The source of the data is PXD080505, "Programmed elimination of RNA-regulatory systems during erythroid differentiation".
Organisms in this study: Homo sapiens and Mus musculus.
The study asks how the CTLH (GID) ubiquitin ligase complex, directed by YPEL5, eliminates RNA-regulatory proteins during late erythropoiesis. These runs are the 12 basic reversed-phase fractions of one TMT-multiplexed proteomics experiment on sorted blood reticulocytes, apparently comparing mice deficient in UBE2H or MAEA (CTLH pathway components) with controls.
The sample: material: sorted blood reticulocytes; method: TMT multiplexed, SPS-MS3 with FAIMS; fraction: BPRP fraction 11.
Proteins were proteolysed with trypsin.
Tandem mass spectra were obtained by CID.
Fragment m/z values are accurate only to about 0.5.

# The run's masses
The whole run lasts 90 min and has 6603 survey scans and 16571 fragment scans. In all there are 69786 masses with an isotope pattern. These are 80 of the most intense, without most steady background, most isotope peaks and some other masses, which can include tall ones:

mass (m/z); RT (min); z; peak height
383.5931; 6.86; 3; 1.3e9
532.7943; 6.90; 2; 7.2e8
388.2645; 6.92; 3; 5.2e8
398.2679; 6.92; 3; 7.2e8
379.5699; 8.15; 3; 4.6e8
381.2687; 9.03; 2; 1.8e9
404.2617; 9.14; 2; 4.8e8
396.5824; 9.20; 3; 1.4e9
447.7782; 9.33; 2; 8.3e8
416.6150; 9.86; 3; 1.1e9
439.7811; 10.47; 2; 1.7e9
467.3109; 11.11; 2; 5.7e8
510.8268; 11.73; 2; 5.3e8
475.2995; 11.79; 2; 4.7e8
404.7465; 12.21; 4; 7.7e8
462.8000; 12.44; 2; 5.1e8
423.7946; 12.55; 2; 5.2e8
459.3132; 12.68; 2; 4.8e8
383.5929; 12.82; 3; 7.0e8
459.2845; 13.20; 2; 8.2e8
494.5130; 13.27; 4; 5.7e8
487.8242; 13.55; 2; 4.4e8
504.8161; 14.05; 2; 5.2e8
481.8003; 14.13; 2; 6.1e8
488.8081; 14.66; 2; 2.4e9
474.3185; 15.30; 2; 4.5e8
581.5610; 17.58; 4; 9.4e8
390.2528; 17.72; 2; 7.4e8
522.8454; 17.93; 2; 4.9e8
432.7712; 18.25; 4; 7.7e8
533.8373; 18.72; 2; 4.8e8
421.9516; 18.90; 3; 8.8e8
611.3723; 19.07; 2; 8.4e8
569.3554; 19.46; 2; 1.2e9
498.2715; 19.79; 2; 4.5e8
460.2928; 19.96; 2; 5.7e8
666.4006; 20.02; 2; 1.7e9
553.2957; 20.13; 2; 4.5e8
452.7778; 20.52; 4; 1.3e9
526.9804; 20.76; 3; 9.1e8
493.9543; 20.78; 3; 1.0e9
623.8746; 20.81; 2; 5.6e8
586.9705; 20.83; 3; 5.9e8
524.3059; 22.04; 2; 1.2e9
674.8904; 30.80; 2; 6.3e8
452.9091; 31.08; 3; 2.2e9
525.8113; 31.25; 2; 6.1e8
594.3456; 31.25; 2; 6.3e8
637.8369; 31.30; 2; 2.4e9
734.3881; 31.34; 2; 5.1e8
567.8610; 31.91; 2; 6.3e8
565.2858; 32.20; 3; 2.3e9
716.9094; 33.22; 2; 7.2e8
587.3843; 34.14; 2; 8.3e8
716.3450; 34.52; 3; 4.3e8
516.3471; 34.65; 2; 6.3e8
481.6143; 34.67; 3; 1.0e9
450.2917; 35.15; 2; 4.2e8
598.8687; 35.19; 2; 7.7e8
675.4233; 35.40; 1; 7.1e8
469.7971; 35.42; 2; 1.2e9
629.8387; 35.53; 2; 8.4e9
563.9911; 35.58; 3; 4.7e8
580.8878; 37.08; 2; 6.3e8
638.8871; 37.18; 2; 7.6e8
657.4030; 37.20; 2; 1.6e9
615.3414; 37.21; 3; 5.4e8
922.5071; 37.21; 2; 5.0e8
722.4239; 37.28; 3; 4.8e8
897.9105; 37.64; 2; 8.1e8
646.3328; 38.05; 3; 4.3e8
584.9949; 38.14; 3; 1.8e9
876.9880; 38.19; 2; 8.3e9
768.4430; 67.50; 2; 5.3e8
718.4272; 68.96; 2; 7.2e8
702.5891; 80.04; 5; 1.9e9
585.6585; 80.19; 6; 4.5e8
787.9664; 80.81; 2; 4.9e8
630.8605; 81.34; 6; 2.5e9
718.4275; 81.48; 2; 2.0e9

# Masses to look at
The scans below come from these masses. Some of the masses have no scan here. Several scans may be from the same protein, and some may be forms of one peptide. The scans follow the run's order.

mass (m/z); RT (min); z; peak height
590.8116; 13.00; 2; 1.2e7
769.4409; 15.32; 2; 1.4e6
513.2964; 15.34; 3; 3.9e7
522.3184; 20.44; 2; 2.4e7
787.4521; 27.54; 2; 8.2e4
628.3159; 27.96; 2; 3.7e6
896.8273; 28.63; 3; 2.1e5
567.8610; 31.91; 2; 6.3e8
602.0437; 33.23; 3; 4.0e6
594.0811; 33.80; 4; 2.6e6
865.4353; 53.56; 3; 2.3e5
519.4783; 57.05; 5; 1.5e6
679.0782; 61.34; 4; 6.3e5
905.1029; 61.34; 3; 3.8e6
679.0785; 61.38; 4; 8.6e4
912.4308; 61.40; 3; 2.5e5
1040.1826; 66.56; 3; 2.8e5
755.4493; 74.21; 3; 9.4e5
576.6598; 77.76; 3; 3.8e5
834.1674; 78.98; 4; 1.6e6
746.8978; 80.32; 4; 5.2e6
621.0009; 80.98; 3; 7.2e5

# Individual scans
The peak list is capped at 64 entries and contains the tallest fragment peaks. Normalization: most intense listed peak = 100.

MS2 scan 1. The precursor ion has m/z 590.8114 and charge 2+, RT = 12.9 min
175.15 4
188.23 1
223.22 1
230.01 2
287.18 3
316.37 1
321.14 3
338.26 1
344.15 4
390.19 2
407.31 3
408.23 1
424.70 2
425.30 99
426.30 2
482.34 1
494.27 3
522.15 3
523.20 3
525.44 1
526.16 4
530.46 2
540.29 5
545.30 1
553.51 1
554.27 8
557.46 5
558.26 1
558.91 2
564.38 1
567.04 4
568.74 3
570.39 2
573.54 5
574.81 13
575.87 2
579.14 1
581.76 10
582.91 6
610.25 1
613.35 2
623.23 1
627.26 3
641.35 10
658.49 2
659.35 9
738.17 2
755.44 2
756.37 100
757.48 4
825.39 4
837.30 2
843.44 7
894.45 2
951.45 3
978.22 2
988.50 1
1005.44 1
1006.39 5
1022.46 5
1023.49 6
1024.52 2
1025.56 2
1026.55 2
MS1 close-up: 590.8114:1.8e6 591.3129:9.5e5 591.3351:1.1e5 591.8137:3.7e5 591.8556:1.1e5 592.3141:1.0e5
Fragment matches:
175.15 → y1
425.30 → y3
540.29 → y4
627.26 → y5
894.45 → y8
287.18 → b1
344.15 → b2
554.27 → b4
641.35 → b5
756.37 → b6
843.44 → b7
1006.39 → b8
321.14 → y2-NH3
522.15 → y4-H2O
825.39 → b7-H2O
613.35 → a5
581.76 → precursor-H2O++
426.30 → y3 13C
757.48 → b6 13C
First choice: (tmt)-GGPLSDSYR [high, 99%]
From: Carbonic anhydrase 2 (Ca2, P00920)

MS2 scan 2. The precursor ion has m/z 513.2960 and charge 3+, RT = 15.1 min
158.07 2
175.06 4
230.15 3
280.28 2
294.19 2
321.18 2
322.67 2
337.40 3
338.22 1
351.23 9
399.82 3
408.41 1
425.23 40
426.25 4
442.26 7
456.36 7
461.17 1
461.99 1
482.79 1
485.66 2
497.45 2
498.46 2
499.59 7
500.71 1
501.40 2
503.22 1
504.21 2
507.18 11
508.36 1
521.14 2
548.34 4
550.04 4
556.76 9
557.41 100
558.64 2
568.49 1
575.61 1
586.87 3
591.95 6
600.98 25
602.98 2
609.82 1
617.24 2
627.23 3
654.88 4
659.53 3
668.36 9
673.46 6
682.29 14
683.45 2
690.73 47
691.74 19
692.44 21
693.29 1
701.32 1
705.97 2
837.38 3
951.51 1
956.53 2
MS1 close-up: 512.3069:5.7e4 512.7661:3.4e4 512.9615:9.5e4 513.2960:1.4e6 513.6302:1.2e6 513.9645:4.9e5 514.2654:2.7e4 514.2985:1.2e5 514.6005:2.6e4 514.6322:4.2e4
Relative to scan 1, this peptide measures about 357.26 Da heavier. Shared peaks include scan 1's y1, y3 and y5.
Fragment matches:
175.06 → y1
425.23 → y3
627.23 → y5
837.38 → y7
294.19 → b1++
351.23 → b3++
399.82 → b4++
456.36 → b5++
557.41 → b7++
600.98 → b8++
682.29 → b9++
548.34 → b7-H2O++
591.95 → b8-H2O++
507.18 → precursor-H2O+++
426.25 → y3 13C
First choice: (tmt)-K(tmt)GGPLSDSYR [high, 99%]
From: Carbonic anhydrase 2 (Ca2, P00920)

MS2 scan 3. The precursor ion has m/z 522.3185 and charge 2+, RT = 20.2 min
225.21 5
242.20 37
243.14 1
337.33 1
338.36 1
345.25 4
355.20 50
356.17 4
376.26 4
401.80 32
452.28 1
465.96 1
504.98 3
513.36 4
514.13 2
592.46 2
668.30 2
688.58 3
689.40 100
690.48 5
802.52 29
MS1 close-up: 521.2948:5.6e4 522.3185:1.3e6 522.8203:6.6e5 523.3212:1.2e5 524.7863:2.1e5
Fragment matches:
376.26 → y1
689.40 → y4
345.25 → y4++
802.52 → y5
401.80 → y5++
242.20 → b2
355.20 → b3
452.28 → b4
668.30 → b6
225.21 → b2-NH3
513.36 → precursor-H2O++
356.17 → b3 13C
690.48 → y4 13C
First choice: IQLPSEK(tmt) [high, 99%]
From: Gamma-aminobutyric acid receptor-associated protein-like 2 (Gabarapl2, P60521)

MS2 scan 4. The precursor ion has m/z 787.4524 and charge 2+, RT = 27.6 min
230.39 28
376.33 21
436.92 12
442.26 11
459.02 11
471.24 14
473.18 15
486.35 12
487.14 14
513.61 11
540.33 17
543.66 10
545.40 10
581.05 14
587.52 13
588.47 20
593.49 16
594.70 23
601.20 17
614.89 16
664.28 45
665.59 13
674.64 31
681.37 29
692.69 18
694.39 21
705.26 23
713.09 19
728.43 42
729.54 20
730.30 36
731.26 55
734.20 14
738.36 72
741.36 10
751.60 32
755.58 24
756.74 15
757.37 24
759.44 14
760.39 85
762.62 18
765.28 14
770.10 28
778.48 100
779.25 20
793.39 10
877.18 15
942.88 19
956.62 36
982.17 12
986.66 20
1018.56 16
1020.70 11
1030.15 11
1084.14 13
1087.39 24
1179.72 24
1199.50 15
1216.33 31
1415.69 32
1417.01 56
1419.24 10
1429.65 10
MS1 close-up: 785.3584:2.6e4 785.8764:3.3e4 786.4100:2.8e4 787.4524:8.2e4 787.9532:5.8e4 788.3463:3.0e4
Fragment matches:
376.33 → y1
731.26 → y4
1087.39 → y7
1216.33 → y8
487.14 → b2
601.20 → b3
730.30 → b4
956.62 → b6
473.18 → y2-NH3
1199.50 → y8-NH3
459.02 → a2
778.48 → precursor-H2O++
First choice: (tmt)-QENELLQNK(tmt) [high, 99%]
From: Macoilin (Maco1, Q7TQE6)

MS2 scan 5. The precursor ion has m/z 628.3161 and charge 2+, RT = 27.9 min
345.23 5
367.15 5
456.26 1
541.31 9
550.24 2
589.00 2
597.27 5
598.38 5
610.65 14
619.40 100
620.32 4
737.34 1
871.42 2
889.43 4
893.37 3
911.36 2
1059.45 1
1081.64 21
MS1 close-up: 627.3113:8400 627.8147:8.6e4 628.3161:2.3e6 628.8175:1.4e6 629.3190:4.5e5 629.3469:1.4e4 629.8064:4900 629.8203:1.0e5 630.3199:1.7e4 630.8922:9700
Fragment matches: -
First choice: no peptide assigned

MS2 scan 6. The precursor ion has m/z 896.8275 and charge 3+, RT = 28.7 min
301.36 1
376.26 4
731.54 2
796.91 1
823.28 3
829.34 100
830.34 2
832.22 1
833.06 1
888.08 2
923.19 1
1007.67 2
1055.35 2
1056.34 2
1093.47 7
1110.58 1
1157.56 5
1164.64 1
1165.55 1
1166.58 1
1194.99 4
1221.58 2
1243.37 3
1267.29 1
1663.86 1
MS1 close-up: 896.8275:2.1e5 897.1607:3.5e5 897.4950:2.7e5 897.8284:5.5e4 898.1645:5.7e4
Fragment matches: -
First choice: no reliable match

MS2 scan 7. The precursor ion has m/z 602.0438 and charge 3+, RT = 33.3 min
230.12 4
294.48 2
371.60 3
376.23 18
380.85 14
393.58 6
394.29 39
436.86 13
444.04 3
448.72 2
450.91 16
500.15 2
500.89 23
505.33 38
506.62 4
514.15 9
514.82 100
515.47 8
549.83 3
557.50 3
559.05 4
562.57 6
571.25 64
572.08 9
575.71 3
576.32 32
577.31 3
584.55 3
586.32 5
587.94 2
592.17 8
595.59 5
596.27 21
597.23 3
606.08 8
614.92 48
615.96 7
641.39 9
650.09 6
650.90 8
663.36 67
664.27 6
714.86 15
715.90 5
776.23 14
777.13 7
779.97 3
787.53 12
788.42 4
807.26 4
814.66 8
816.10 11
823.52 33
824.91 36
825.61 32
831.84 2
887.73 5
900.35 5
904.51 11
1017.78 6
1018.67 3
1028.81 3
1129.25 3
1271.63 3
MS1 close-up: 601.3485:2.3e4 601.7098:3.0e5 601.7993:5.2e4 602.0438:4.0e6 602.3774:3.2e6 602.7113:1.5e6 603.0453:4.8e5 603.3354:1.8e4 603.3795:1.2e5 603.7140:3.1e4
Fragment matches:
376.23 → y1
505.33 → y2
576.32 → y3
663.36 → y4
904.51 → y6
787.53 → b3
394.29 → b3++
450.91 → b4++
514.82 → b5++
571.25 → b6++
614.92 → b7++
650.90 → b8++
714.86 → b9++
641.39 → b2-NH3 or b8-H2O++
596.27 → precursor-H2O+++
577.31 → y3 13C
664.27 → y4 13C
788.42 → b3 13C
First choice: (tmt)-K(tmt)AELQLSAEK(tmt) [high, 99%]
From: HAUS augmin-like complex subunit 1 (Haus1, Q8BHX1)

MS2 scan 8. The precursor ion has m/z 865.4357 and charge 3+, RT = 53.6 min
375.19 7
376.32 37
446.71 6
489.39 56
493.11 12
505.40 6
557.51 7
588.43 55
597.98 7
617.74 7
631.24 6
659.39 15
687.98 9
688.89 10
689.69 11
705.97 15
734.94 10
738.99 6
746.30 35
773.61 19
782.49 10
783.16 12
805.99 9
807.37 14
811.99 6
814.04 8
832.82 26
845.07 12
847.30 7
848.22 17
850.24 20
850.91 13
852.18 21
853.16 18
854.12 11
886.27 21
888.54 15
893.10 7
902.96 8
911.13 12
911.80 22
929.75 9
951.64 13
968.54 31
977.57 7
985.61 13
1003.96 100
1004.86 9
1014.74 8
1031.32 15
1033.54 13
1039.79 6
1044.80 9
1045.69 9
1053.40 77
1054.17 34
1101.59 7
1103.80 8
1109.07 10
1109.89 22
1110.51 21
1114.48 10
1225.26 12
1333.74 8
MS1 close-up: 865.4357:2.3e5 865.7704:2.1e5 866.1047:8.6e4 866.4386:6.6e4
Fragment matches:
376.32 → y1
489.39 → y2
588.43 → y3
659.39 → y4
773.61 → y5
888.54 → y6
1103.80 → y8
1333.74 → y10
886.27 → b6
1114.48 → b8
631.24 → b9++
688.89 → b10++
746.30 → b11++
968.54 → b15++
1003.96 → b16++
1053.40 → b17++
1109.89 → b18++
845.07 → b13-H2O++
911.80 → b14++ or y14++
985.61 → b7 or y15++
First choice: (tmt)-NGHSFNVEFDDSQDNAVLK(tmt) [high, 99%]
From: Carbonic anhydrase 2 (Ca2, P00920)

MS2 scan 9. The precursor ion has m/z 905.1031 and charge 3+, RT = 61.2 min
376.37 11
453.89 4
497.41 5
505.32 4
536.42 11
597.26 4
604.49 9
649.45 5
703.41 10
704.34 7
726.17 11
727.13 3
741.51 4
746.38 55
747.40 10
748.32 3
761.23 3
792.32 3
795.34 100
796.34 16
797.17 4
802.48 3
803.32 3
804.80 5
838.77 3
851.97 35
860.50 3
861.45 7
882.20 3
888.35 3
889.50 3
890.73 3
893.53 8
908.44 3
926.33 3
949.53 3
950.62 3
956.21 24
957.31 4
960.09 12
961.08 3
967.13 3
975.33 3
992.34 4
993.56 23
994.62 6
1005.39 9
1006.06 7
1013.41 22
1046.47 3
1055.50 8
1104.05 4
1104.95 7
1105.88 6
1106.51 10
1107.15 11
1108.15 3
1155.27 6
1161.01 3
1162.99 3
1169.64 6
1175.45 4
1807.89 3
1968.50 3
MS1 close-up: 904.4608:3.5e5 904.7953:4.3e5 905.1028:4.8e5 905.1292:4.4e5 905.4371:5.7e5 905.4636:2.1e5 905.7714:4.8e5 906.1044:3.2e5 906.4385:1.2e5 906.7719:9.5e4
Fragment matches:
376.37 → y1
536.42 → y2
649.45 → y3
746.38 → y4
453.89 → y5++
993.56 → y6
497.41 → y6++
1106.51 → y7
726.17 → y10++
960.09 → y15++
795.34 → b4
949.53 → b6
1046.47 → b7
1175.45 → b8
1807.89 → b14
1169.64 → b18++
851.97 → b13-H2O++
747.40 → y4 13C
796.34 → b4 13C
994.62 → y6 13C
First choice: (tmt)-YC(cam)EIPGPESEESLSC(cam)PLC(cam)K(tmt) [high, 99%]
From: Tripartite motif-containing protein 10 (Trim10, Q9WUH5)

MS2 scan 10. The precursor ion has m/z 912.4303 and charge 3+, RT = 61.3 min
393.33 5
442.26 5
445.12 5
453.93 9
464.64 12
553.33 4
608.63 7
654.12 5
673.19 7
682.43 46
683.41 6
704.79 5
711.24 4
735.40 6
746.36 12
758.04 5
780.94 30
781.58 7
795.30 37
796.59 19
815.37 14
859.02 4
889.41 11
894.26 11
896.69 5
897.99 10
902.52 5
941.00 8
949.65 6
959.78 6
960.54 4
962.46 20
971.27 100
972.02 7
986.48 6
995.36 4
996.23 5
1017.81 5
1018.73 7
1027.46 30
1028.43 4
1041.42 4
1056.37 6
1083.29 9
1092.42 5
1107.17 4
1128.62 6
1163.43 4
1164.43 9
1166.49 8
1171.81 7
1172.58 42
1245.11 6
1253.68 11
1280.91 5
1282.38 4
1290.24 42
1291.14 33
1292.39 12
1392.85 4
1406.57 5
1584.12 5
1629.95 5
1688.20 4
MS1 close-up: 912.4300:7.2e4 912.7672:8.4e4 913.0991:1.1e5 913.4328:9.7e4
Relative to scan 9, this peptide measures about 21.98 Da heavier. The peaks in common include that scan's b4, y4 and y5++. Shifted by that mass, divided by the ion's charge: that scan's y15++ to 971.27.
Fragment matches:
746.36 → y4
453.93 → y5++
780.94 → y11++
894.26 → y13++
971.27 → y15++
1027.46 → y16++
393.33 → b1
553.33 → b2
682.43 → b3
795.30 → b4
815.37 → b12++
995.36 → b15++
889.41 → y5-NH3
986.48 → b15-H2O++
654.12 → a3
1083.29 → y17-H2O++ or y17-NH3++
683.41 → b3 13C
First choice: (tmt)-YC(cam)EIPGPESEESLSC(cam)PLC(cam)K(tmt) plus a sodium ion in place of a proton (+21.982 Da), site not determined [fairly high, 90%]
From: Tripartite motif-containing protein 10 (Trim10, Q9WUH5)

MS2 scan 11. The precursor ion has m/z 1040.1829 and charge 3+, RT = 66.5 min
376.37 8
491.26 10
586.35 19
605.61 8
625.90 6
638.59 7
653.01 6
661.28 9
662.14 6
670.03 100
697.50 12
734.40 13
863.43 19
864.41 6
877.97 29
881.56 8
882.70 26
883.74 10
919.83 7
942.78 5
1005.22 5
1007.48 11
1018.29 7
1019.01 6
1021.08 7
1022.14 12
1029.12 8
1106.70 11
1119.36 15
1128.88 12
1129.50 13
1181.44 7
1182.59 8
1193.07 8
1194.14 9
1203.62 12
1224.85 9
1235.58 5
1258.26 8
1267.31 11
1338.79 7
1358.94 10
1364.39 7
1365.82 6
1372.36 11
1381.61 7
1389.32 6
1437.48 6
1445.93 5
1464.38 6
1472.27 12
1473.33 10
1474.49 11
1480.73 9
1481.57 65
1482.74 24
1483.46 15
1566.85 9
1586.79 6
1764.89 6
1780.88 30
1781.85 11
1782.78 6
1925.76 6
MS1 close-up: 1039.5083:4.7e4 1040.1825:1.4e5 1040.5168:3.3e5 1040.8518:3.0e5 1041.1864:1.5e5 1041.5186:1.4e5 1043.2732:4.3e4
Fragment matches:
376.37 → y1
586.35 → y3
882.70 → y6
1224.85 → y8
1338.79 → y9
670.03 → y9++
877.97 → y13++
942.78 → y14++
1128.88 → y18++
1193.07 → y19++
491.26 → b2
605.61 → b3
734.40 → b4
863.43 → b5
1106.70 → b8
1235.58 → b9
1566.85 → b12
1780.88 → b14
1119.36 → b17++
1267.31 → b20++
1372.36 → b22++
697.50 → y4-NH3
1194.14 → b19-H2O++
1007.48 → y15++ or a7
864.41 → b5 13C
883.74 → y6 13C
1781.85 → b14 13C
First choice: (tmt)-NFNEEGDAEEAMVDNWRPAQPLK(tmt) [high, 99%]
From: Carbonic anhydrase 2 (Ca2, P00920)

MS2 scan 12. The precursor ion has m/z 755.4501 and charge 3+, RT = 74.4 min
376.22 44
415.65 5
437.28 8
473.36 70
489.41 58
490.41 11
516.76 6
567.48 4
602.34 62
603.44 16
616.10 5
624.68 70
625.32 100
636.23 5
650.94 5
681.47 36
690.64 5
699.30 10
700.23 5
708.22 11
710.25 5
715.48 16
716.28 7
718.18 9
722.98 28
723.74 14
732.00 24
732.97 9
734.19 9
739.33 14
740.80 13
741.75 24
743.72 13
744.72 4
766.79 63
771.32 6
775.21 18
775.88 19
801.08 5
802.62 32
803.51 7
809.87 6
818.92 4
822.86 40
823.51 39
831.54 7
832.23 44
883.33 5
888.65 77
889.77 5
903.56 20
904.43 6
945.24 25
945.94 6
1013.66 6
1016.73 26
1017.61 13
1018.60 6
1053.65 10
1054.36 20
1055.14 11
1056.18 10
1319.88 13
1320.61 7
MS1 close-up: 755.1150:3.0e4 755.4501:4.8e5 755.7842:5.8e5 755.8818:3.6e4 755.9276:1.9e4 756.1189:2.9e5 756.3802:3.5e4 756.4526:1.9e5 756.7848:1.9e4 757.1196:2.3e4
Fragment matches:
376.22 → y1
489.41 → y2
602.34 → y3
715.48 → y4
802.62 → y5
903.56 → y6
1016.73 → y7
1319.88 → y10
718.18 → y11++
415.65 → b3++
473.36 → b4++
516.76 → b5++
567.48 → b6++
625.32 → b7++
681.47 → b8++
732.00 → b9++
775.88 → b10++
832.23 → b11++
888.65 → b12++
945.24 → b13++
722.98 → b9-H2O++
822.86 → b11-H2O++
490.41 → y2 13C
603.44 → y3 13C
716.28 → y4 13C
803.51 → y5 13C
904.43 → y6 13C
1017.61 → y7 13C
First choice: (tmt)-NK(tmt)EDSTDITSILLK(tmt) [high, 99%]
From: E3 ubiquitin-protein ligase HACE1 (Hace1, Q3U0D9)

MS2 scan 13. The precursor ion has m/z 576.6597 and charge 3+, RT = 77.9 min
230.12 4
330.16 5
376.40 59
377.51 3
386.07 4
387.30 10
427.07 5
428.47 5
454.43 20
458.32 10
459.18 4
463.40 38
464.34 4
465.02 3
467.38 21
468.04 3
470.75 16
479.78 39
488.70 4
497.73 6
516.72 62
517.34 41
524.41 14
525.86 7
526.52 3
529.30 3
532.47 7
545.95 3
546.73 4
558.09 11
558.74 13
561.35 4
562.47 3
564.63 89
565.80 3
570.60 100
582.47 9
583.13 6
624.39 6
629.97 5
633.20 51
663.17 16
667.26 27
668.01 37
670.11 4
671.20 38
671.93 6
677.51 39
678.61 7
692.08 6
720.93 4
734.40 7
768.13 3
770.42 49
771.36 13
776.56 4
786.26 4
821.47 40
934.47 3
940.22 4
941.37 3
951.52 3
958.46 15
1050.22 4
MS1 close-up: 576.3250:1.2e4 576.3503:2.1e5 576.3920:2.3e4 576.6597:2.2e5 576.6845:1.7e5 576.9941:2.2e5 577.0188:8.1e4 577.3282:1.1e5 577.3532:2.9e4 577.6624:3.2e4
Fragment matches:
387.30 → y3
663.17 → y5
734.40 → y6
821.47 → y7
958.46 → y8
479.78 → y8++
529.30 → y9++
558.09 → b3
770.42 → b5
454.43 → b6++
497.73 → b7++
720.93 → b11++
470.75 → y8-H2O++
524.41 → b8-H2O++
671.20 → b10++ or b4
570.60 → precursor-H2O+++
771.36 → b5 13C
First choice: (tmt)-DVNLVHSAFEVLR [high, 99%]
From: Folliculin (Flcn, Q8QZS3)

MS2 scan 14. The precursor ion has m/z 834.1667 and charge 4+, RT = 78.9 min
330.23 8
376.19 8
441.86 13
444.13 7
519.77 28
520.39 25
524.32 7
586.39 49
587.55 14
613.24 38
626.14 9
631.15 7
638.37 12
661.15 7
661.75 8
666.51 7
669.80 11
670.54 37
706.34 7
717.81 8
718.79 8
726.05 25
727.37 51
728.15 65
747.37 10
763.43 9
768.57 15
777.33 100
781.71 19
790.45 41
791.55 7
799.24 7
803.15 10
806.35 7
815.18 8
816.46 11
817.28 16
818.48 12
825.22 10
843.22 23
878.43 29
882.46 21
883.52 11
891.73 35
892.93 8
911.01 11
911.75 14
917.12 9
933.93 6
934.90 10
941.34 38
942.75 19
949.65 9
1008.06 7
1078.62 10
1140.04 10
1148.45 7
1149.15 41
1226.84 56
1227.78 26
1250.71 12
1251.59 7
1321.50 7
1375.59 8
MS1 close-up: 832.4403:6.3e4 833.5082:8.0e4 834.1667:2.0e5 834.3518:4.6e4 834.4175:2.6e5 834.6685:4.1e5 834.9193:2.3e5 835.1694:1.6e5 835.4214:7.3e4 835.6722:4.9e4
Relative to scan 11, this peptide measures about 215.11 Da heavier. Shared peaks include that scan's y1, y3, y6, y9++, y13++ and y14++. Shifted by that mass, divided by the ion's charge: that scan's b2 to 706.34 (b4 here), b4 to 949.65 (b6 here), b5 to 1078.62 (b7 here), b8 to 1321.50 (b10 here), b17++ to 1226.84 (b19++ here).
Fragment matches:
376.19 → y1
586.39 → y3
882.46 → y6
441.86 → y6++
519.77 → y7++
613.24 → y8++
669.80 → y9++
727.37 → y10++
777.33 → y11++
878.43 → y13++
942.75 → y14++
444.13 → b2
706.34 → b4
949.65 → b6
1078.62 → b7
1250.71 → b9
1321.50 → b10
726.05 → b11++
790.45 → b12++
891.73 → b14++
941.34 → b15++
1148.45 → b18++
1226.84 → b19++
768.57 → y5-NH3
587.55 → y3 13C
883.52 → y6 13C
1251.59 → b9 13C
First choice: (tmt)-TLN(deam)FNEEGDAEEAMVDNWRPAQPLK(tmt) [medium, 70%]; or (tmt)-TLNFN(deam)EEGDAEEAMVDNWRPAQPLK(tmt) [very low, 20%]
From: Carbonic anhydrase 2 (Ca2, P00920)

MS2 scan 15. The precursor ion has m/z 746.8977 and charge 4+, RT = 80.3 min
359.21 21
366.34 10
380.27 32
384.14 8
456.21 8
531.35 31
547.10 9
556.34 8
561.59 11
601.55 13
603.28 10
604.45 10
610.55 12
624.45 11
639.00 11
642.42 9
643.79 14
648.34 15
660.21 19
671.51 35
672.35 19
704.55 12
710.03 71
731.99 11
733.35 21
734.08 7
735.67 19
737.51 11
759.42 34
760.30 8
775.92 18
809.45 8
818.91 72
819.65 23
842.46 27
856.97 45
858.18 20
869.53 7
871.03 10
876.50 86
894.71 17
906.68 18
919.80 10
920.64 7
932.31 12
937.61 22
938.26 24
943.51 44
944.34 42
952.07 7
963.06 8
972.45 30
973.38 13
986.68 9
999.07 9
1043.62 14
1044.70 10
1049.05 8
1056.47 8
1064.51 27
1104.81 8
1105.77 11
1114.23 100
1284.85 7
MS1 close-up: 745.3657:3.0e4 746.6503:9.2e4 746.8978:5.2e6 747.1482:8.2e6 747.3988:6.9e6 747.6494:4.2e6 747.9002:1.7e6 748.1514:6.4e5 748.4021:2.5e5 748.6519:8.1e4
Fragment matches:
531.35 → y4
660.21 → y5
972.45 → y8
1043.62 → y9
919.80 → y15++
876.50 → y22+++
359.21 → b1
456.21 → b2
603.28 → b3
610.55 → b13+++
648.34 → b14+++
710.03 → b16+++
775.92 → b18+++
818.91 → b19+++
856.97 → b20+++
894.71 → b21+++
937.61 → b22+++
380.27 → b4++ or y6++
759.42 → y6 or b4
973.38 → y8 13C
1044.70 → y9 13C
First choice: (tmt)-EPFRPGSFRPNWQLANVVENIER [high, 99%]
From: Tripartite motif-containing protein 10 (Trim10, Q9WUH5)

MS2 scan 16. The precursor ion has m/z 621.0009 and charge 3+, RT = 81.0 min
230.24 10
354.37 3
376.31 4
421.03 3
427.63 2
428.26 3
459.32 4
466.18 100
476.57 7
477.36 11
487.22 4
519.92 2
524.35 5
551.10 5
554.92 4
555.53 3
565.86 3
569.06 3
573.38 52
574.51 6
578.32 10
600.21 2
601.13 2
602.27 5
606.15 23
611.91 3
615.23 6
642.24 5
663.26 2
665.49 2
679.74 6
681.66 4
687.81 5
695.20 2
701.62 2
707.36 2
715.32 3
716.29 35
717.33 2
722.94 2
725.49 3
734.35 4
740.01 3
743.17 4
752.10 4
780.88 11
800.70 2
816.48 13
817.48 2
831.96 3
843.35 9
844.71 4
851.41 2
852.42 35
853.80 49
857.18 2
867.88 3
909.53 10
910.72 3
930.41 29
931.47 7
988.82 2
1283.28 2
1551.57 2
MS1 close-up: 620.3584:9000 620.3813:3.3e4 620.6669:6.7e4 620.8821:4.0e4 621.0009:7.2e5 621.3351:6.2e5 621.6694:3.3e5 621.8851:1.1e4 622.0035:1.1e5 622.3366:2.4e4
Fragment matches: -
First choice: unassigned

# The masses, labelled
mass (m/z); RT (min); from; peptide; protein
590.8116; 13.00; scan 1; (tmt)-GGPLSDSYR; Ca2
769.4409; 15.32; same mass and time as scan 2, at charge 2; (tmt)-K(tmt)GGPLSDSYR; Ca2
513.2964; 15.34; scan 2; (tmt)-K(tmt)GGPLSDSYR; Ca2
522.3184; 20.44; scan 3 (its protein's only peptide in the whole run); IQLPSEK(tmt); Gabarapl2 (rests on one peptide)
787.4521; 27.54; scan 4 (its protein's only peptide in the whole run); (tmt)-QENELLQNK(tmt); Maco1 (rests on one peptide)
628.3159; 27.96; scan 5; unknown; -
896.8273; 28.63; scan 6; unknown; -
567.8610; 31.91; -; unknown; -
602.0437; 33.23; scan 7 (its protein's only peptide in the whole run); (tmt)-K(tmt)AELQLSAEK(tmt); Haus1 (rests on one peptide)
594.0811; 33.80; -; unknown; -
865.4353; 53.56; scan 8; (tmt)-NGHSFNVEFDDSQDNAVLK(tmt); Ca2
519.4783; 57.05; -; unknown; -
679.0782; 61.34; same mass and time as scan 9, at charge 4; (tmt)-YC(cam)EIPGPESEESLSC(cam)PLC(cam)K(tmt); Trim10
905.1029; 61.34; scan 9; (tmt)-YC(cam)EIPGPESEESLSC(cam)PLC(cam)K(tmt); Trim10
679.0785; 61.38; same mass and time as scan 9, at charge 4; (tmt)-YC(cam)EIPGPESEESLSC(cam)PLC(cam)K(tmt); Trim10
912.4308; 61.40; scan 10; (tmt)-YC(cam)EIPGPESEESLSC(cam)PLC(cam)K(tmt) with a sodium ion in place of a proton (+21.982 Da); the site is not settled; Trim10
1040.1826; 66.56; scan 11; (tmt)-NFNEEGDAEEAMVDNWRPAQPLK(tmt); Ca2
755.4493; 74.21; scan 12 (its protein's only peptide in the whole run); (tmt)-NK(tmt)EDSTDITSILLK(tmt); Hace1 (rests on one peptide)
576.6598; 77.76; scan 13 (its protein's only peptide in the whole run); (tmt)-DVNLVHSAFEVLR; Flcn (rests on one peptide)
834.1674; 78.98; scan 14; (tmt)-TLN(deam)FNEEGDAEEAMVDNWRPAQPLK(tmt) (site uncertain); Ca2
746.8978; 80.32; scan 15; (tmt)-EPFRPGSFRPNWQLANVVENIER; Trim10
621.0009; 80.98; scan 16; unknown; -

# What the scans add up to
- Scans 1, 2, 8, 11 and 14: 5 peptides of Carbonic anhydrase 2 (Ca2, P00920). These scans cover residues 62-89 and 227-251 of its 260 residues.
- Scans 9, 10 and 15: 2 peptides of Tripartite motif-containing protein 10 (Trim10, Q9WUH5). These scans cover residues 43-84 of its 489 residues.